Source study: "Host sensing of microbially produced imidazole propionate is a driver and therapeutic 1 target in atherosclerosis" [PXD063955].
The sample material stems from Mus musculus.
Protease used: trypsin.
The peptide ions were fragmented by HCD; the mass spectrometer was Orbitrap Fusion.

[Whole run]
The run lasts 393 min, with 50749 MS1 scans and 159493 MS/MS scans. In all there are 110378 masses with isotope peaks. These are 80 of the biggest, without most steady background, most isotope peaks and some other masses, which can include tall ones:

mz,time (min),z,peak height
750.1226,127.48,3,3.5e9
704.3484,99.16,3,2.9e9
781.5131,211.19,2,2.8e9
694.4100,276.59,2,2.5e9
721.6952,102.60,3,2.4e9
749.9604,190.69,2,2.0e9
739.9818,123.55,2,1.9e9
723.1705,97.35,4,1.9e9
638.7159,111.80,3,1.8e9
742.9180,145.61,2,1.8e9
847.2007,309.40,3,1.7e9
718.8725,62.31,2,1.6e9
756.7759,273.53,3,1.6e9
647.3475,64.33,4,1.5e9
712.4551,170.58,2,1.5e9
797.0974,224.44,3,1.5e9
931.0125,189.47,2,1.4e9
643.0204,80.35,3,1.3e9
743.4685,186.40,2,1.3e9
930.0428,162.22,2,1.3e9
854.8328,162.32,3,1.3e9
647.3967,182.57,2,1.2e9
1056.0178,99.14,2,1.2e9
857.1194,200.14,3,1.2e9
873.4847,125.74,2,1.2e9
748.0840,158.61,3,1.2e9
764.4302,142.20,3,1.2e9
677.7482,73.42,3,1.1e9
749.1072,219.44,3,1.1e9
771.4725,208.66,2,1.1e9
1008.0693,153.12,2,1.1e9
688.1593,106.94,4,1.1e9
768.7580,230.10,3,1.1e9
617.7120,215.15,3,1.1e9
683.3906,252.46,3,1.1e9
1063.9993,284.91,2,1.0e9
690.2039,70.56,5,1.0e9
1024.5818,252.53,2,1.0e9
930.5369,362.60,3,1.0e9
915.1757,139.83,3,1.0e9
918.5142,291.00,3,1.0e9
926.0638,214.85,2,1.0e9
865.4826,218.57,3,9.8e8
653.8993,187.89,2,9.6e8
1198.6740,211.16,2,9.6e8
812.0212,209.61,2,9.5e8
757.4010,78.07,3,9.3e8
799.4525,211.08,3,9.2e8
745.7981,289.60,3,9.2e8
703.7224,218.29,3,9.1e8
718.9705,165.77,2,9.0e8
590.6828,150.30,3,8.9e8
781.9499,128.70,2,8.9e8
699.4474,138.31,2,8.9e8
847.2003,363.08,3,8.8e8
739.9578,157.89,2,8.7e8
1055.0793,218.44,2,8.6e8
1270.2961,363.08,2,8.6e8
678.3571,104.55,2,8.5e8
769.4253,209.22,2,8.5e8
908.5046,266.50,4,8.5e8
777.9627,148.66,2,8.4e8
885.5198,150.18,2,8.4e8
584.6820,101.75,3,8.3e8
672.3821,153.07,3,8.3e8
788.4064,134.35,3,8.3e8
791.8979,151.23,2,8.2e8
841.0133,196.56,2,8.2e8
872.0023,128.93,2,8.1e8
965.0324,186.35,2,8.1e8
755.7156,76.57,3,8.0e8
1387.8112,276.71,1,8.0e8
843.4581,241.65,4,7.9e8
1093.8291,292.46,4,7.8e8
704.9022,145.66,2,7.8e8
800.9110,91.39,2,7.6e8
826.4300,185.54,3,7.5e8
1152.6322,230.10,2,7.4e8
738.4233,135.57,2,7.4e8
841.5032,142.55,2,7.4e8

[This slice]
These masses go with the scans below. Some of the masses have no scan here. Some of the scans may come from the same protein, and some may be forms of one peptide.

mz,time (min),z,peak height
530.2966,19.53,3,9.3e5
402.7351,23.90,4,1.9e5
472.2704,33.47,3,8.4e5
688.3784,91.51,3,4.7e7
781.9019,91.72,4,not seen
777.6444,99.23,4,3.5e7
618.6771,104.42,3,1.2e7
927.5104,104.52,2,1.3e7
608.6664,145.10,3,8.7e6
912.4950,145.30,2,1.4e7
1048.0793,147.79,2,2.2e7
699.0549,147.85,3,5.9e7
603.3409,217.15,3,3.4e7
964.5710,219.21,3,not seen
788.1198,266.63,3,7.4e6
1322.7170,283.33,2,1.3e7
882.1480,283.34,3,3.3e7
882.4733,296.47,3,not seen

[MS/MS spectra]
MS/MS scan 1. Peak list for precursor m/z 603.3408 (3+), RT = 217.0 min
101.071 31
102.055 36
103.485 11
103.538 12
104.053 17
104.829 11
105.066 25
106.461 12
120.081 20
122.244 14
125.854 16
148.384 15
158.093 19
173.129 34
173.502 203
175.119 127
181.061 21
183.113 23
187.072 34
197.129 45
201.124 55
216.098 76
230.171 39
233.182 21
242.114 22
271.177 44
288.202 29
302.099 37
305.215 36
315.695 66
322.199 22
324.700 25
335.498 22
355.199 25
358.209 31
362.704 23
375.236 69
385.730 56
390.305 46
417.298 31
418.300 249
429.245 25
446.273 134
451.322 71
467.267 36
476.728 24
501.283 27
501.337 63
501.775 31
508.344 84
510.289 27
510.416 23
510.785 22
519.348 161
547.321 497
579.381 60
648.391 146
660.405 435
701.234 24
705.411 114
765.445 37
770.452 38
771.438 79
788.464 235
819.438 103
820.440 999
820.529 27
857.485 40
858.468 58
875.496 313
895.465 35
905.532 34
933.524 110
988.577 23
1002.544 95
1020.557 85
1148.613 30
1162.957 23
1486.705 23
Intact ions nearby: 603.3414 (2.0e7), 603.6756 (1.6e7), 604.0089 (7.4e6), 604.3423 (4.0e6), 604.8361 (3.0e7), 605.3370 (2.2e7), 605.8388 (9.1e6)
Assigned peaks:
m/z 175.119: y1
m/z 288.202: y2
m/z 375.236: y3
m/z 446.273: y4
m/z 547.321: y5
m/z 660.405: y6
m/z 788.464: y7
m/z 875.496: y8
m/z 988.577: y9
m/z 418.300: b1
m/z 519.348: b2
m/z 648.391: b3
m/z 705.411: b4
m/z 820.440: b5
m/z 933.524: b6
m/z 1020.557: b7
m/z 1148.613: b8
m/z 158.093: y1-NH3
m/z 271.177: y2-NH3
m/z 358.209: y3-NH3
m/z 429.245: y4-NH3
m/z 770.452: y7-H2O
m/z 771.438: y7-NH3
m/z 385.730: y7-H2O^2
m/z 857.485: y8-H2O
m/z 858.468: y8-NH3
m/z 501.337: b2-H2O
m/z 1002.544: b7-H2O
m/z 390.305: a1
m/z 905.532: a6
m/z 173.129: LS-CO internal
m/z 183.113: LS-H2O internal
m/z 187.072: EG internal
m/z 201.124: LS internal
m/z 216.098: SQ internal
m/z 302.099: EGD internal
m/z 101.071: Q immonium
m/z 102.055: E immonium
m/z 305.215: whole tag
Peptide candidates: {"[+304.2071]-ITEGDLSQLTASIR": 0.99}

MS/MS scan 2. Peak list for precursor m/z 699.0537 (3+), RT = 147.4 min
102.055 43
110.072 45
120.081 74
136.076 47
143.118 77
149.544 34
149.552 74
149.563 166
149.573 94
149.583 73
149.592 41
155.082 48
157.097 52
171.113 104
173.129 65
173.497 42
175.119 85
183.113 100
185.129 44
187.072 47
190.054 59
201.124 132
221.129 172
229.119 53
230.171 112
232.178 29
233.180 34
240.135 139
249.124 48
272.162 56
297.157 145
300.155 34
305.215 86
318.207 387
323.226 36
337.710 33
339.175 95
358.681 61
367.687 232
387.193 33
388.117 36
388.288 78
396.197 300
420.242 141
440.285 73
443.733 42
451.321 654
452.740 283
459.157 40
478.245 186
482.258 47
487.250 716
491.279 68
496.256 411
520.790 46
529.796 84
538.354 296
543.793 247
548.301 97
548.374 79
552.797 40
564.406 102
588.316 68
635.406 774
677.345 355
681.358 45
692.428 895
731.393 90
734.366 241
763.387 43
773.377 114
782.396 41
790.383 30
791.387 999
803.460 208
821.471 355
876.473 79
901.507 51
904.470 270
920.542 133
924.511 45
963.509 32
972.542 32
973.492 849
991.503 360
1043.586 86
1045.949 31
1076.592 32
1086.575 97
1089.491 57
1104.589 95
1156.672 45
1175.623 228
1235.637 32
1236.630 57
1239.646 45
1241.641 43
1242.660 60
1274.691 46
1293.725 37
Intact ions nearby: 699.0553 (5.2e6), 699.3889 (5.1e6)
Assigned peaks:
m/z 451.321: y1
m/z 538.354: y2
m/z 635.406: y3
m/z 318.207: y3^2
m/z 692.428: y4
m/z 821.471: y5
m/z 920.542: y6
m/z 420.242: b1
m/z 491.279: b2
m/z 548.301: b3
m/z 677.345: b4
m/z 734.366: b5
m/z 791.387: b6
m/z 904.470: b7
m/z 991.503: b8
m/z 1104.589: b9
m/z 1175.623: b10
m/z 1274.691: b11
m/z 337.710: y4-H2O^2
m/z 803.460: y5-H2O
m/z 773.377: b6-H2O
m/z 973.492: b8-H2O
m/z 1086.575: b9-H2O
m/z 763.387: a6
m/z 876.473: a7
m/z 963.509: a8
m/z 1076.592: a9
m/z 143.118: GL-CO internal
m/z 155.082: GP internal
m/z 171.113: GL internal
m/z 173.129: LS-CO internal
m/z 183.113: LS-H2O internal
m/z 185.129: LA internal
m/z 187.072: GE internal
m/z 201.124: LS internal
m/z 229.119: VE internal
m/z 272.162: SLA internal
m/z 300.155: AVE internal
m/z 102.055: E immonium
m/z 305.215: whole tag
Peptide candidates: {"[+304.2071]-DAGEGGLSLAVEGPSK[+304.2071]": 0.99}

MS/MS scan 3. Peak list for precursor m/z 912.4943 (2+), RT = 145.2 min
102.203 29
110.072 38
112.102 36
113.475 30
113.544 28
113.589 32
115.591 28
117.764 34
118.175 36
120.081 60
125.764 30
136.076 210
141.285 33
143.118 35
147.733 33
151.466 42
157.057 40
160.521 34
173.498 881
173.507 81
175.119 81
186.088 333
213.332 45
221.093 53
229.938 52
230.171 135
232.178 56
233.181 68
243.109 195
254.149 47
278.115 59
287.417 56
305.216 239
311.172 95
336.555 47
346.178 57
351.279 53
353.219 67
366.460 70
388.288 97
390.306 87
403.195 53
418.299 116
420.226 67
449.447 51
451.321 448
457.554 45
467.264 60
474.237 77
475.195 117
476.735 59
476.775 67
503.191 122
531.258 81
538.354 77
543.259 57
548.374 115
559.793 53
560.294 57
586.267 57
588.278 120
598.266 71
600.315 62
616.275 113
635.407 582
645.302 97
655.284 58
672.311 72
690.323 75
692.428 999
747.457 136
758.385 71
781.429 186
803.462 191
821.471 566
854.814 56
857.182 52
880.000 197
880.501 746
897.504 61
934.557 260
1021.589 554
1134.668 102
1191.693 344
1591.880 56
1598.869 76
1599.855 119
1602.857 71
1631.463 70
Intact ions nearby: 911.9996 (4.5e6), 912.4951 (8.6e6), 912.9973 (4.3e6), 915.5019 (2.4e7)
Assigned peaks:
m/z 451.321: y1
m/z 538.354: y2
m/z 635.407: y3
m/z 692.428: y4
m/z 821.471: y5
m/z 934.557: y6
m/z 1021.589: y7
m/z 1134.668: y8
m/z 1191.693: y9
m/z 186.088: b2
m/z 243.109: b3
m/z 690.323: b8
m/z 803.462: y5-H2O
m/z 503.191: b6-NH3
m/z 616.275: b7-NH3
m/z 672.311: b8-H2O
m/z 221.093: GY internal
m/z 278.115: GYG internal
m/z 136.076: Y immonium
m/z 305.216: whole tag
Peptide candidates: {"NAGYGGLGLSIEGPSK[+304.2071]": 0.99}

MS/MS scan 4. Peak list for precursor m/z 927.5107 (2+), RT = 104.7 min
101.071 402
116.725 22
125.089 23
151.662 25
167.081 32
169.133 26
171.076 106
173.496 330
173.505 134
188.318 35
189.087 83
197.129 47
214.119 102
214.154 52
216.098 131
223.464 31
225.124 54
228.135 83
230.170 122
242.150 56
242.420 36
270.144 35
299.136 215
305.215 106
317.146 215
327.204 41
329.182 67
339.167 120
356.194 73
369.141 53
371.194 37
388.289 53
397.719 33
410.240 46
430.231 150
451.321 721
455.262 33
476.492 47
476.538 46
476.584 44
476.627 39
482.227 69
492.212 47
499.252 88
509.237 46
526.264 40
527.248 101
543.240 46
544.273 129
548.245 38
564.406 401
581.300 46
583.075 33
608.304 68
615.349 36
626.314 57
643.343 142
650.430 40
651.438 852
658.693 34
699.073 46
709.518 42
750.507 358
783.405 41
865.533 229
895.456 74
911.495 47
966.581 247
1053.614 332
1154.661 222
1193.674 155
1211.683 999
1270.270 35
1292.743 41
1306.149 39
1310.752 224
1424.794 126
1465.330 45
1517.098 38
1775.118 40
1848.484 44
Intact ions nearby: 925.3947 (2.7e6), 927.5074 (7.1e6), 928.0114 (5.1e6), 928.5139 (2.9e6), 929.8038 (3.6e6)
Assigned peaks:
m/z 451.321: y1
m/z 564.406: y2
m/z 651.438: y3
m/z 750.507: y4
m/z 865.533: y5
m/z 966.581: y6
m/z 1053.614: y7
m/z 1154.661: y8
m/z 1211.683: y9
m/z 1310.752: y10
m/z 1424.794: y11
m/z 189.087: b2
m/z 317.146: b3
m/z 430.231: b4
m/z 544.273: b5
m/z 643.343: b6
m/z 1193.674: y9-H2O
m/z 1292.743: y10-H2O
m/z 171.076: b2-H2O
m/z 299.136: b3-H2O
m/z 526.264: b5-H2O
m/z 527.248: b5-NH3
m/z 626.314: b6-NH3
m/z 783.405: b8-H2O
m/z 615.349: a6
m/z 214.119: NV internal
m/z 214.154: QL-CO internal
m/z 216.098: SQ internal
m/z 228.135: LN internal
m/z 242.150: QL internal
m/z 327.204: LNV internal
m/z 329.182: SQL internal
m/z 356.194: QLN internal
m/z 455.262: QLNV internal
m/z 101.071: Q immonium
m/z 305.215: whole tag
Peptide candidates: {"TSQLNVGTSTDVSLK[+304.2071]": 0.99}

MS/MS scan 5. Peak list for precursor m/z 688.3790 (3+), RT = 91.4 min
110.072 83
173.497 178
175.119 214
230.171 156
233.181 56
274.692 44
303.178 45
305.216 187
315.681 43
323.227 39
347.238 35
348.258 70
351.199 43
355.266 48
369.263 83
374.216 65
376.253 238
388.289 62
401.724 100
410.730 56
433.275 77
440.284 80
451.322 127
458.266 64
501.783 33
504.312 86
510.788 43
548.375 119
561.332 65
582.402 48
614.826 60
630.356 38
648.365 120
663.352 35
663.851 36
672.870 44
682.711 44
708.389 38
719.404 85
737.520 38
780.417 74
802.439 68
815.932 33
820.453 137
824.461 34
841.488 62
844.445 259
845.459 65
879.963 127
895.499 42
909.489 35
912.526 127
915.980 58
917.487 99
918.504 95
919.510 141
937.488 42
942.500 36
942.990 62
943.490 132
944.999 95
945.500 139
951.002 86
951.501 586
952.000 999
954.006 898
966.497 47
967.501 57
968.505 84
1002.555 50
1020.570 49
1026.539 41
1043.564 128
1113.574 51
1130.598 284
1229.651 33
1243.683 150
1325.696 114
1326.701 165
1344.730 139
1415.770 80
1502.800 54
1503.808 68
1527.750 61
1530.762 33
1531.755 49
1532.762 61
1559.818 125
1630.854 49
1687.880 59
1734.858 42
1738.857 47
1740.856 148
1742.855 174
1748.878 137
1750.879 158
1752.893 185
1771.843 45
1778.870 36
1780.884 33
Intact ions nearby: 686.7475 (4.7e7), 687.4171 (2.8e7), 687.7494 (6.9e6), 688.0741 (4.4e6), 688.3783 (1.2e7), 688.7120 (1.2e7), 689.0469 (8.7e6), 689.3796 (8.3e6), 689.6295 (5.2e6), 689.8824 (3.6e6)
Relative to scan 1, this peptide measures about 255.11 Da heavier. Shared peaks include scan 1's b5 and b7. Shifted by that mass: scan 1's y3 to 630.356 (y6 here), y5 to 802.439 (y8 here), y7 to 1043.564 (y10 here), y8 to 1130.598 (y11 here), y9 to 1243.683 (y12 here).
Assigned peaks:
m/z 630.356: y6
m/z 315.681: y6^2
m/z 351.199: y7^2
m/z 802.439: y8
m/z 401.724: y8^2
m/z 458.266: y9^2
m/z 1043.564: y10
m/z 1130.598: y11
m/z 1243.683: y12
m/z 1415.770: y14
m/z 708.389: y14^2
m/z 820.453: b5
m/z 1020.570: b7
m/z 895.499: b14^2
m/z 1026.539: y10-NH3
m/z 1113.574: y11-NH3
m/z 1527.750: y15-NH3
m/z 1002.555: b7-H2O
m/z 1344.730: b10-H2O
m/z 1502.800: b12-H2O
m/z 1503.808: b12-NH3
m/z 682.711: precursor-NH3^3
m/z 305.216: whole tag
Peptide candidates: {"[+304.2071]-ITEGDLSQLTASIRAPS": 0.95}

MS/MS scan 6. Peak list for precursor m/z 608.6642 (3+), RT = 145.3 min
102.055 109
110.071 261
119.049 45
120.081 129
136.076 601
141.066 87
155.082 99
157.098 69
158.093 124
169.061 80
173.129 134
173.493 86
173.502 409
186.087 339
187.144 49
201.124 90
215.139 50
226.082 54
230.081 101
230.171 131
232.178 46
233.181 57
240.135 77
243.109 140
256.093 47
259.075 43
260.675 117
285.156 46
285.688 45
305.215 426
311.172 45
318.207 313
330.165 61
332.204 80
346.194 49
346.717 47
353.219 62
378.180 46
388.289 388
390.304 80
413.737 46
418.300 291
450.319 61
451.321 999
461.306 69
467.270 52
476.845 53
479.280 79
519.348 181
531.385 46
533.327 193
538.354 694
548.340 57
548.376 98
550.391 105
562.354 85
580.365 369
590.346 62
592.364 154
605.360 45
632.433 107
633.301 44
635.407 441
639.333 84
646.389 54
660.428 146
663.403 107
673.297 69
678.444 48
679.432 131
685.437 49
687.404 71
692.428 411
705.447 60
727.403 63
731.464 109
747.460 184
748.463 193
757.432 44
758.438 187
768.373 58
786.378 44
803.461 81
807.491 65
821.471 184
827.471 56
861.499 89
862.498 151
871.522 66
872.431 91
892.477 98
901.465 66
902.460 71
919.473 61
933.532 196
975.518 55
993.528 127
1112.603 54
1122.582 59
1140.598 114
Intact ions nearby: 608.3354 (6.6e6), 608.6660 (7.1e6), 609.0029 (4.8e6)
The same neutral mass as scan 3, in a different charge state and at about the same time. Recurring here: that scan's b2, b3, y1, y2, y3, y4 and y5.
Assigned peaks:
m/z 451.321: y1
m/z 538.354: y2
m/z 635.407: y3
m/z 318.207: y3^2
m/z 692.428: y4
m/z 346.717: y4^2
m/z 821.471: y5
m/z 186.087: b2
m/z 243.109: b3
m/z 633.301: b7
m/z 260.675: y2-H2O^2
m/z 803.461: y5-H2O
m/z 169.061: b2-NH3
m/z 226.082: b3-NH3
m/z 673.297: b8-NH3
m/z 786.378: b9-NH3
m/z 872.431: b10-H2O
m/z 158.093: a2
m/z 285.156: GGLG internal
m/z 330.165: SIE internal
m/z 102.055: E immonium
m/z 136.076: Y immonium
m/z 305.215: whole tag
Peptide candidates: {"NAGYGGLGLSIEGPSK[+304.2071]": 0.99}

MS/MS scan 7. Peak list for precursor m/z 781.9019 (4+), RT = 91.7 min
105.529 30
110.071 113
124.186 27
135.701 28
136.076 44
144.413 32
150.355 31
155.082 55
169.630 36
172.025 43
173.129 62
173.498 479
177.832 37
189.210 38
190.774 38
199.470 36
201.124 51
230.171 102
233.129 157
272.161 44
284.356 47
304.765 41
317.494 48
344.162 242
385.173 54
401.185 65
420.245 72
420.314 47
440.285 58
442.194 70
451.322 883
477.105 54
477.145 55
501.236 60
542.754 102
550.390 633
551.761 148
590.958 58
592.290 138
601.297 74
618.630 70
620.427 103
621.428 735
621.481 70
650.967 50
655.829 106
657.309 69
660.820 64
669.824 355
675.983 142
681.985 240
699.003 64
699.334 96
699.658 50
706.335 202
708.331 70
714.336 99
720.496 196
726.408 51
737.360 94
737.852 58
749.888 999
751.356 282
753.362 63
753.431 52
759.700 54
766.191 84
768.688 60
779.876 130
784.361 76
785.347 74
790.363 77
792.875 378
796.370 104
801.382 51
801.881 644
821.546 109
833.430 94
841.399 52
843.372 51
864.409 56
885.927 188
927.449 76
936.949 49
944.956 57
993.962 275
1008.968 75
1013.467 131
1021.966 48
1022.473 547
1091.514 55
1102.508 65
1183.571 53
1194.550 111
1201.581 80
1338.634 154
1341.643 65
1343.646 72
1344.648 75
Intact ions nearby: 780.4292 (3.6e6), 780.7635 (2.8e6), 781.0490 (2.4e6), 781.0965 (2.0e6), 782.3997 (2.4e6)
Assigned peaks:
m/z 451.322: y1
m/z 550.390: y2
m/z 621.428: y3
m/z 720.496: y4
m/z 821.546: y5
m/z 420.245: b1
m/z 706.335: b4
m/z 864.409: b6
m/z 501.236: b7^2
m/z 1102.508: b8
m/z 551.761: b8^2
m/z 1201.581: b9
m/z 601.297: b9^2
m/z 1338.634: b10
m/z 669.824: b10^2
m/z 751.356: b11^2
m/z 801.881: b12^2
m/z 885.927: b14^2
m/z 590.958: b14^3
m/z 993.962: b16^2
m/z 1022.473: b17^2
m/z 681.985: b17^3
m/z 714.336: b18^3
m/z 768.688: b19^3
m/z 542.754: b8-H2O^2
m/z 1183.571: b9-H2O
m/z 592.290: b9-H2O^2
m/z 660.820: b10-H2O^2
m/z 792.875: b12-H2O^2
m/z 841.399: b13-H2O^2
m/z 927.449: b15-H2O^2
m/z 1013.467: b17-H2O^2
m/z 1194.550: b20-NH3^2
m/z 155.082: GP internal
m/z 173.129: TV-CO internal
m/z 201.124: TV internal
m/z 272.161: TVA internal
m/z 385.173: PATD internal
m/z 442.194: PATDG internal
m/z 110.071: H immonium
m/z 136.076: Y immonium
Peptide candidates: {"[+304.2071]-DNGDGTHTVHYTPATDGPYTVAVK[+304.2071]": 0.99}

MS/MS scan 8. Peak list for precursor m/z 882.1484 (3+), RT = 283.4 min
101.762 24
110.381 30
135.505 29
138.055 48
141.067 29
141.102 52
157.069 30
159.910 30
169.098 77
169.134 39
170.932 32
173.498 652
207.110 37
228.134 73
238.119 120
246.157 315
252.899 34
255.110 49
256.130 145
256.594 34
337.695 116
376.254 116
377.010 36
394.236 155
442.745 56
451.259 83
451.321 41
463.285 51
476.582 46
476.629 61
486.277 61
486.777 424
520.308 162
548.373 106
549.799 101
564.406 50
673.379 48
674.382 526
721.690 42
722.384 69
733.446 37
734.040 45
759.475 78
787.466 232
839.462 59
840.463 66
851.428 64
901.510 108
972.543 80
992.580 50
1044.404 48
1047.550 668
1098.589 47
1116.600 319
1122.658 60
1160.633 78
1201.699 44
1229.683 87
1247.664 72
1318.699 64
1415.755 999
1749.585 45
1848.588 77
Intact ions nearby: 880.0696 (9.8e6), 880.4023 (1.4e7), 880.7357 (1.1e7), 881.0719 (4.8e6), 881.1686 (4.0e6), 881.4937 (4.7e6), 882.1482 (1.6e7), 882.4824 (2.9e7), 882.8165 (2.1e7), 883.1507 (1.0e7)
Assigned peaks:
m/z 246.157: y2
m/z 722.384: y6
m/z 851.428: y7
m/z 1047.550: y9
m/z 1160.633: y10
m/z 1247.664: y11
m/z 1318.699: y12
m/z 1415.755: y13
m/z 376.254: b1
m/z 463.285: b2
m/z 520.308: b3
m/z 674.382: b5
m/z 787.466: b6
m/z 901.510: b7
m/z 972.543: b8
m/z 1116.600: b10
m/z 1229.683: b11
m/z 1098.589: b10-H2O
m/z 759.475: a6
m/z 141.102: PA-CO internal
m/z 169.098: PA internal
m/z 228.134: LN internal
m/z 238.119: PAS-H2O internal
m/z 256.130: PAS internal
Peptide candidates: {"[+304.2071]-ASGPGLNASGIPASLPVEFTIDAR": 0.99}

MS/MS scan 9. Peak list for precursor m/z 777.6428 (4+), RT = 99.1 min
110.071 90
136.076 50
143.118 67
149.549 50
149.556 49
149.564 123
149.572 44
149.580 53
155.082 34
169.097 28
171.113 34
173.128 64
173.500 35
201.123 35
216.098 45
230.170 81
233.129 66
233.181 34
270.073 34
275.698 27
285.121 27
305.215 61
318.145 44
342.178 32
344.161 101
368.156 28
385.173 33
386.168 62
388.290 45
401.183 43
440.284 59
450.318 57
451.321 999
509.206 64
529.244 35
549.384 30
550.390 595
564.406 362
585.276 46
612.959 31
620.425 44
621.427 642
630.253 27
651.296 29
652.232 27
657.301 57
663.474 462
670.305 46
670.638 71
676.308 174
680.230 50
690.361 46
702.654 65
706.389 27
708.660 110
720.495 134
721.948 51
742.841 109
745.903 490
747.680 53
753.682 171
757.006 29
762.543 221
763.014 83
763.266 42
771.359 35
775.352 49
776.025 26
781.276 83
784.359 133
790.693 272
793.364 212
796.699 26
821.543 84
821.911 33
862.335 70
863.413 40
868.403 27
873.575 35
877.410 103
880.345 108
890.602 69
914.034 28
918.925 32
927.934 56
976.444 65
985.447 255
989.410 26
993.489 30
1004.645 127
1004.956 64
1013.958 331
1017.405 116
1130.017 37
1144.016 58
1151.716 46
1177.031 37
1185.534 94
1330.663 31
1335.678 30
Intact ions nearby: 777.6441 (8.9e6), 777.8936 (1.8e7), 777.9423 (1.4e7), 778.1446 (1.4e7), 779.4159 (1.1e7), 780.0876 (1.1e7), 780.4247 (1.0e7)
Relative to scan 7, this peptide measures about 17.04 Da lighter. Recurring here: scan 7's y1, y2, y3, y4 and y5. Shifted by that mass, divided by the ion's charge: that scan's b11^2 to 742.841, b12^2 to 793.364, b14^2 to 877.410, b14^3 to 585.276, b16^2 to 985.447.
Assigned peaks:
m/z 451.321: y1
m/z 550.390: y2
m/z 275.698: y2^2
m/z 621.427: y3
m/z 720.495: y4
m/z 821.543: y5
m/z 742.841: b11^2
m/z 793.364: b12^2
m/z 529.244: b12^3
m/z 877.410: b14^2
m/z 585.276: b14^3
m/z 927.934: b15^2
m/z 985.447: b16^2
m/z 657.301: b16^3
m/z 1013.958: b17^2
m/z 676.308: b17^3
m/z 708.660: b18^3
m/z 1144.016: b19^2
m/z 763.014: b19^3
m/z 796.699: b20^3
m/z 784.359: b12-H2O^2
m/z 868.403: b14-H2O^2
m/z 918.925: b15-H2O^2
m/z 976.444: b16-H2O^2
m/z 1004.956: b17-H2O^2
m/z 1185.534: b20-H2O^2
m/z 143.118: VA-CO internal
m/z 155.082: GP internal
m/z 169.097: PA internal
m/z 171.113: VA internal
m/z 173.128: TV-CO internal
m/z 201.123: TV internal
m/z 270.073: N[-17.0265]GD internal
m/z 318.145: GPY internal
m/z 385.173: PATD internal
m/z 110.071: H immonium
m/z 136.076: Y immonium
m/z 305.215: whole tag
Peptide candidates: {"[+304.2071]-DN[-17.0265]GDGTHTVHYTPATDGPYTVAVK[+304.2071]": 0.60}

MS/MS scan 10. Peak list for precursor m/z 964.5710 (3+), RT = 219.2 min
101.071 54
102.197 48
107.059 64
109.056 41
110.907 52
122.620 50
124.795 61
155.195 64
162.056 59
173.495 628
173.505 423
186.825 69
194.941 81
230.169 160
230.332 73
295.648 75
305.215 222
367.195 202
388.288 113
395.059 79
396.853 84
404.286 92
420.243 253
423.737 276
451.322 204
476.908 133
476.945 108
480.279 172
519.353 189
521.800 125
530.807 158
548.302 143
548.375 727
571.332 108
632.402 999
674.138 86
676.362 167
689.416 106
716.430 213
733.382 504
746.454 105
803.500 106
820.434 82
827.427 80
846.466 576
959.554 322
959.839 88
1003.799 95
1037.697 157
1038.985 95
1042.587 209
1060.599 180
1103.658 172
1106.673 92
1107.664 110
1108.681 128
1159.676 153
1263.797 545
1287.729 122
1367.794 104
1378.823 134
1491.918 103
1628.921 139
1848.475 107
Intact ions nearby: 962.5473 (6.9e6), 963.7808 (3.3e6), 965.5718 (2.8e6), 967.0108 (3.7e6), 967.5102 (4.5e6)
Assigned peaks:
m/z 451.322: y1
m/z 548.375: y2
m/z 1037.697: y4
m/z 519.353: y4^2
m/z 1263.797: y6
m/z 632.402: y6^2
m/z 1378.823: y7
m/z 1491.918: y8
m/z 746.454: y8^2
m/z 1108.681: y15^2
m/z 420.243: b1
m/z 548.302: b3
m/z 676.362: b4
m/z 733.382: b5
m/z 846.466: b6
m/z 959.554: b7
m/z 1060.599: b8
m/z 1159.676: b9
m/z 1287.729: b10
m/z 1628.921: b13
m/z 1042.587: b8-H2O
m/z 716.430: PEGK[+304.2071] internal
m/z 101.071: Q immonium
m/z 305.215: whole tag
Peptide candidates: {"[+304.2071]-DAGQGLLTVQILDPEGK[+304.2071]PK[+304.2071]": 0.99}

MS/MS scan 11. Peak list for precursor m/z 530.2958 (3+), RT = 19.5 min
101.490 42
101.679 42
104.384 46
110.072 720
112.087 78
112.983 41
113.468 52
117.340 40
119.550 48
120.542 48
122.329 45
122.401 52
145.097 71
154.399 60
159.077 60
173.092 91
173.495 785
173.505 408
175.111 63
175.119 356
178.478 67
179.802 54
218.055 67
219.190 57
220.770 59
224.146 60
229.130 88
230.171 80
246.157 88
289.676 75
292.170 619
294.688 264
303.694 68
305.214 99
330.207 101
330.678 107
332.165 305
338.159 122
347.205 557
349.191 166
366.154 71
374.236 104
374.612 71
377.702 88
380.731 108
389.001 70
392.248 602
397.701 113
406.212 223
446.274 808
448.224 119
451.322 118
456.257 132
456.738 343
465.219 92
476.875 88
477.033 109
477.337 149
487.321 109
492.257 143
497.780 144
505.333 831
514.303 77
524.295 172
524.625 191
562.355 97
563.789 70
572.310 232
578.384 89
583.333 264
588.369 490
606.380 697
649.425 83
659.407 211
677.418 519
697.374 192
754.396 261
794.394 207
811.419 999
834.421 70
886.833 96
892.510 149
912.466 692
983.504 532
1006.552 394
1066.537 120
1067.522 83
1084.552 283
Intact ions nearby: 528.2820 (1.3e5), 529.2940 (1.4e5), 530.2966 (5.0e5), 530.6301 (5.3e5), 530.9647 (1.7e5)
Assigned peaks:
m/z 175.119: y1
m/z 246.157: y2
m/z 347.205: y3
m/z 446.274: y4
m/z 583.333: y5
m/z 292.170: y5^2
m/z 697.374: y6
m/z 349.191: y6^2
m/z 754.396: y7
m/z 377.702: y7^2
m/z 811.419: y8
m/z 406.212: y8^2
m/z 912.466: y9
m/z 456.738: y9^2
m/z 983.504: y10
m/z 492.257: y10^2
m/z 1084.552: y11
m/z 392.248: b1
m/z 505.333: b2
m/z 606.380: b3
m/z 677.418: b4
m/z 892.510: b7
m/z 1006.552: b8
m/z 572.310: b9^2
m/z 229.130: y2-NH3
m/z 794.394: y8-NH3
m/z 397.701: y8-NH3^2
m/z 448.224: y9-NH3^2
m/z 1066.537: y11-H2O
m/z 1067.522: y11-NH3
m/z 487.321: b2-H2O
m/z 588.369: b3-H2O
m/z 659.407: b4-H2O
m/z 477.337: a2
m/z 578.384: a3
m/z 649.425: a4
m/z 524.295: precursor-H2O^3
m/z 524.625: precursor-NH3^3
m/z 145.097: TA-CO internal
m/z 159.077: TG internal
m/z 173.092: TA internal
m/z 366.154: GGNH internal
m/z 110.072: H immonium
m/z 112.087: R-NH3 immonium
m/z 305.214: whole tag
Peptide candidates: {"[+304.2071]-SLTATGGNHVTAR": 0.99}

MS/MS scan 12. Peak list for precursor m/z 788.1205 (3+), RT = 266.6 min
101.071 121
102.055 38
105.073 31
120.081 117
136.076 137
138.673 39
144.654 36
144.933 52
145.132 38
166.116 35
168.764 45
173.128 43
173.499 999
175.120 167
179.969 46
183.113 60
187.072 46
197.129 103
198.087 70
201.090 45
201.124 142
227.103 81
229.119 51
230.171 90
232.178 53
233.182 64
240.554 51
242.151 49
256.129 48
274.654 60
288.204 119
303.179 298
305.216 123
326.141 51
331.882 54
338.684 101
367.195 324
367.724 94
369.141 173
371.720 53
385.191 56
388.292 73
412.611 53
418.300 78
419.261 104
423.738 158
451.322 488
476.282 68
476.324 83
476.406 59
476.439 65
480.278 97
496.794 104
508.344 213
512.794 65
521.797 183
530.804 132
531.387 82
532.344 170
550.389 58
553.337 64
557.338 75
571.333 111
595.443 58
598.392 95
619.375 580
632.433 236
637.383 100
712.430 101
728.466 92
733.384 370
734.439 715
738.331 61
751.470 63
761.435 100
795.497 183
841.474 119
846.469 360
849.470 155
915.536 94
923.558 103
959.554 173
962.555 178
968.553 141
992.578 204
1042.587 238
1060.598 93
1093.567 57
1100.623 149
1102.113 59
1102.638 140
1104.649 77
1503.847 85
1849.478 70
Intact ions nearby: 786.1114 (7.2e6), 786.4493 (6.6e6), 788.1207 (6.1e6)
Compared with scan 10, the neutral mass is about 529.35 Da lighter. Recurring here: scan 10's b5, b6, b7, b8 and y1. Shifted by that mass, divided by the ion's charge: scan 10's y4 to 508.344 (y2 here), y6 to 734.439 (y4 here), y6^2 to 367.724 (y4^2 here), y7 to 849.470 (y5 here), y8 to 962.555 (y6 here).
Assigned peaks:
m/z 451.322: y1
m/z 508.344: y2
m/z 637.383: y3
m/z 734.439: y4
m/z 367.724: y4^2
m/z 849.470: y5
m/z 962.555: y6
m/z 733.384: b5
m/z 846.469: b6
m/z 959.554: b7
m/z 1060.598: b8
m/z 619.375: y3-H2O
m/z 1042.587: b8-H2O
m/z 101.071: Q immonium
m/z 102.055: E immonium
m/z 305.216: whole tag
Peptide candidates: {"[+304.2071]-DAGQGLLTVQILDPEGK[+304.2071]": 0.99}

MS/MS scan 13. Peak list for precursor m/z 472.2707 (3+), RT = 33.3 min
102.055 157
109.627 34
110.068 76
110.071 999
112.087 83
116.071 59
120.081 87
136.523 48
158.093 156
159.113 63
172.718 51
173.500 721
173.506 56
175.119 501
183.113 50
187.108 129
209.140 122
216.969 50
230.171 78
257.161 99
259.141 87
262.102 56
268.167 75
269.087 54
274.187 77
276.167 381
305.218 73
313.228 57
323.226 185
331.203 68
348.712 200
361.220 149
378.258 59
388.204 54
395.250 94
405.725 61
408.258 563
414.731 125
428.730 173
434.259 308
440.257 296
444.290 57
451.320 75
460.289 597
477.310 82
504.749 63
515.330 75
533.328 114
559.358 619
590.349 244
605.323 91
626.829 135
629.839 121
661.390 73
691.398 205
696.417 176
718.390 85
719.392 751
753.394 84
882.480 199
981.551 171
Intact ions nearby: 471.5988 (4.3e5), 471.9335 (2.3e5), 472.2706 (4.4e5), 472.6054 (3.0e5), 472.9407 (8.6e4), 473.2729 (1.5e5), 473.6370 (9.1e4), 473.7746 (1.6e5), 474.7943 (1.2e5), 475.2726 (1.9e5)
Assigned peaks:
m/z 175.119: y1
m/z 274.187: y2
m/z 361.220: y3
m/z 460.289: y4
m/z 559.358: y5
m/z 696.417: y6
m/z 348.712: y6^2
m/z 882.480: y8
m/z 981.551: y9
m/z 434.259: b1
m/z 533.328: b2
m/z 590.349: b3
m/z 719.392: b4
m/z 428.730: b5^2
m/z 158.093: y1-NH3
m/z 257.161: y2-NH3
m/z 691.398: a4
m/z 159.113: VS-CO internal
m/z 187.108: VS internal
m/z 102.055: E immonium
m/z 110.071: H immonium
m/z 112.087: R-NH3 immonium
m/z 305.218: whole tag
Peptide candidates: {"[+304.2071]-EVGEHVVSVR": 0.99}

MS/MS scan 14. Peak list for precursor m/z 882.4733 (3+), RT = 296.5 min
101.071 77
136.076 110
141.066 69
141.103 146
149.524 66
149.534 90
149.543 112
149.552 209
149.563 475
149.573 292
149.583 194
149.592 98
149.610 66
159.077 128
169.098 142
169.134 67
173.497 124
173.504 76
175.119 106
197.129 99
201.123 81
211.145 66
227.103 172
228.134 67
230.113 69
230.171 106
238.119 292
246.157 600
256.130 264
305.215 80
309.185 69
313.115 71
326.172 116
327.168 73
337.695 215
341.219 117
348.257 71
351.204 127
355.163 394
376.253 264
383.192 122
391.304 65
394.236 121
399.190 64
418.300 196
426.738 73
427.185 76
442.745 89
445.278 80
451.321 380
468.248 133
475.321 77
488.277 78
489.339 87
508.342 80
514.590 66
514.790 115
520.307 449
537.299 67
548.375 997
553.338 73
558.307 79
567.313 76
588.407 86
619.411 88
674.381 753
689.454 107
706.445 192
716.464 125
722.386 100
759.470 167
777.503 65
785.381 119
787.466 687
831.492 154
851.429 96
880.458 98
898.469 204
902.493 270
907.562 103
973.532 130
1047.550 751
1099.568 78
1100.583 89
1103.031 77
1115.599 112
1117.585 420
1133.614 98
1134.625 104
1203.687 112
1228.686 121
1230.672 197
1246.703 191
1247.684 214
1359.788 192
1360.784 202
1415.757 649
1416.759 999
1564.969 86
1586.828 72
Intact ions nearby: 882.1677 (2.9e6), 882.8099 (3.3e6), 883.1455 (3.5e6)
Compared with scan 8, this peptide measures about 0.97 Da heavier. The peaks in common include that scan's b3, b5, b6, y2, y6, y7, y9 and y13. Shifted by that mass: that scan's b7 to 902.493, b8 to 973.532, b10 to 1117.585, b11 to 1230.672.
Assigned peaks:
m/z 175.119: y1
m/z 246.157: y2
m/z 722.386: y6
m/z 851.429: y7
m/z 1047.550: y9
m/z 1415.757: y13
m/z 376.253: b1
m/z 520.307: b3
m/z 674.381: b5
m/z 787.466: b6
m/z 902.493: b7
m/z 973.532: b8
m/z 1117.585: b10
m/z 1230.672: b11
m/z 445.278: b2-H2O
m/z 1099.568: b10-H2O
m/z 348.257: a1
m/z 759.470: a6
m/z 238.119: PAS-H2O internal
m/z 256.130: PAS internal
m/z 326.172: PVE internal
m/z 383.192: PGLN[+0.9840] internal
m/z 305.215: whole tag
m/z 1416.759: y13 13C
Peptide candidates: {"[+304.2071]-ASGPGLN[+0.9840]ASGIPASLPVEFTIDAR": 0.99}

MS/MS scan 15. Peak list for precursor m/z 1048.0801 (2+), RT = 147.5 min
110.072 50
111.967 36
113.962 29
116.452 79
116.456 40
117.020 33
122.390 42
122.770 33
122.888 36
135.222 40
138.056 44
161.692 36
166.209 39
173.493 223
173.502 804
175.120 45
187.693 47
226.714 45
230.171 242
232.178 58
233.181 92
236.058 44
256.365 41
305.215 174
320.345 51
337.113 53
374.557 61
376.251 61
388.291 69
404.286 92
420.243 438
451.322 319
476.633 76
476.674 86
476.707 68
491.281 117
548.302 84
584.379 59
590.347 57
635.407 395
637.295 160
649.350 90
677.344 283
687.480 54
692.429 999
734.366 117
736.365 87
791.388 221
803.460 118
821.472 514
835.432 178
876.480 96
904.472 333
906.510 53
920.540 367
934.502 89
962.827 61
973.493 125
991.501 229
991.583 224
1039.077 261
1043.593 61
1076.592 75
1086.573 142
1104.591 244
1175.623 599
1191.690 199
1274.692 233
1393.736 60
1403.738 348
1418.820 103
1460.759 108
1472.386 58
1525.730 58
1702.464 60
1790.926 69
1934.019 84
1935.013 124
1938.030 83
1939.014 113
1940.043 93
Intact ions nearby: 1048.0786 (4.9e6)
Same neutral mass as scan 2, in a different charge state and at about the same time. Recurring here: scan 2's b9, b10, b11, y1, y3, y4, y5 and y6.
Assigned peaks:
m/z 451.322: y1
m/z 635.407: y3
m/z 692.429: y4
m/z 821.472: y5
m/z 920.540: y6
m/z 991.583: y7
m/z 1191.690: y9
m/z 1418.820: y12
m/z 420.243: b1
m/z 491.281: b2
m/z 548.302: b3
m/z 677.344: b4
m/z 734.366: b5
m/z 791.388: b6
m/z 904.472: b7
m/z 991.501: b8
m/z 1104.591: b9
m/z 1175.623: b10
m/z 1274.692: b11
m/z 1403.738: b12
m/z 1460.759: b13
m/z 803.460: y5-H2O
m/z 973.493: b8-H2O
m/z 1086.573: b9-H2O
m/z 649.350: a4
m/z 876.480: a7
m/z 1076.592: a9
m/z 1039.077: precursor-H2O^2
m/z 305.215: whole tag
Peptide candidates: {"[+304.2071]-DAGEGGLSLAVEGPSK[+304.2071]": 0.99}

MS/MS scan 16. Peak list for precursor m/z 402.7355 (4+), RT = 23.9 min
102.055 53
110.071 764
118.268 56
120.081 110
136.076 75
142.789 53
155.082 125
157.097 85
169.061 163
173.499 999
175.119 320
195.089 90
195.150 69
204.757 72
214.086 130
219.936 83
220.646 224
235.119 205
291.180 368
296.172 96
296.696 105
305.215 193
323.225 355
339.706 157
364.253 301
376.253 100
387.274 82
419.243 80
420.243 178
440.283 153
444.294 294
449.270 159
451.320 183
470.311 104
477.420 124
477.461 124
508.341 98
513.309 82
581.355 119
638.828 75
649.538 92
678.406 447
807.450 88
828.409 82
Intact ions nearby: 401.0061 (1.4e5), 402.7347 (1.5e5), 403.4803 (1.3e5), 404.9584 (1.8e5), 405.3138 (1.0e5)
Assigned peaks:
m/z 175.119: y1
m/z 387.274: y3
m/z 444.294: y4
m/z 581.355: y5
m/z 291.180: y5^2
m/z 678.406: y6
m/z 339.706: y6^2
m/z 807.450: y7
m/z 102.055: E immonium
m/z 110.071: H immonium
m/z 305.215: whole tag
Peptide candidates: {"[+304.2071]-VSGPGVEPHGVLR": 0.99}

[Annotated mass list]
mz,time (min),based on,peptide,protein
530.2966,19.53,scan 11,[+304.2071]-SLTATGGNHVTAR,Flnc
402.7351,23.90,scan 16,[+304.2071]-VSGPGVEPHGVLR,Flnc
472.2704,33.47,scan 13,[+304.2071]-EVGEHVVSVR,Flnc
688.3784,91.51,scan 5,[+304.2071]-ITEGDLSQLTASIRAPS,Flnc
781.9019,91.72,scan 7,[+304.2071]-DNGDGTHTVHYTPATDGPYTVAVK[+304.2071],Flnc
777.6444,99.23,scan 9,[+304.2071]-DN[-17.0265]GDGTHTVHYTPATDGPYTVAVK[+304.2071] (uncertain),"Flnc, if the peptide is right"
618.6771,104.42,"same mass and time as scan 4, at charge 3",TSQLNVGTSTDVSLK[+304.2071],Flnc
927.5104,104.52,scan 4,TSQLNVGTSTDVSLK[+304.2071],Flnc
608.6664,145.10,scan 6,NAGYGGLGLSIEGPSK[+304.2071],Flnc
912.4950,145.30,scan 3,NAGYGGLGLSIEGPSK[+304.2071],Flnc
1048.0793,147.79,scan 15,[+304.2071]-DAGEGGLSLAVEGPSK[+304.2071],Flnc
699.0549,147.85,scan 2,[+304.2071]-DAGEGGLSLAVEGPSK[+304.2071],Flnc
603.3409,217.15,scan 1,[+304.2071]-ITEGDLSQLTASIR,Flnc
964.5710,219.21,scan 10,[+304.2071]-DAGQGLLTVQILDPEGK[+304.2071]PK[+304.2071],Flnc
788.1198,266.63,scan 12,[+304.2071]-DAGQGLLTVQILDPEGK[+304.2071],Flnc
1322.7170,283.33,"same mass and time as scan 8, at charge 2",[+304.2071]-ASGPGLNASGIPASLPVEFTIDAR,Flnc
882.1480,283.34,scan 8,[+304.2071]-ASGPGLNASGIPASLPVEFTIDAR,Flnc
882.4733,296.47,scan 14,[+304.2071]-ASGPGLN[+0.9840]ASGIPASLPVEFTIDAR,Flnc

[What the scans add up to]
- Scans 1, 2, 3, 4, 5, 6, 7, 8, 10, 11, 12, 13, 14, 15 and 16: 12 peptides of Filamin-C (Flnc, Q8VHX6). These scans cover residues 1256-1268, 1280-1292, 1496-1519, 1545-1587, 1887-1902, 1955-1986, 2010-2019 and 2069-2084 of its 2726 residues. Scan 9 may belong here too.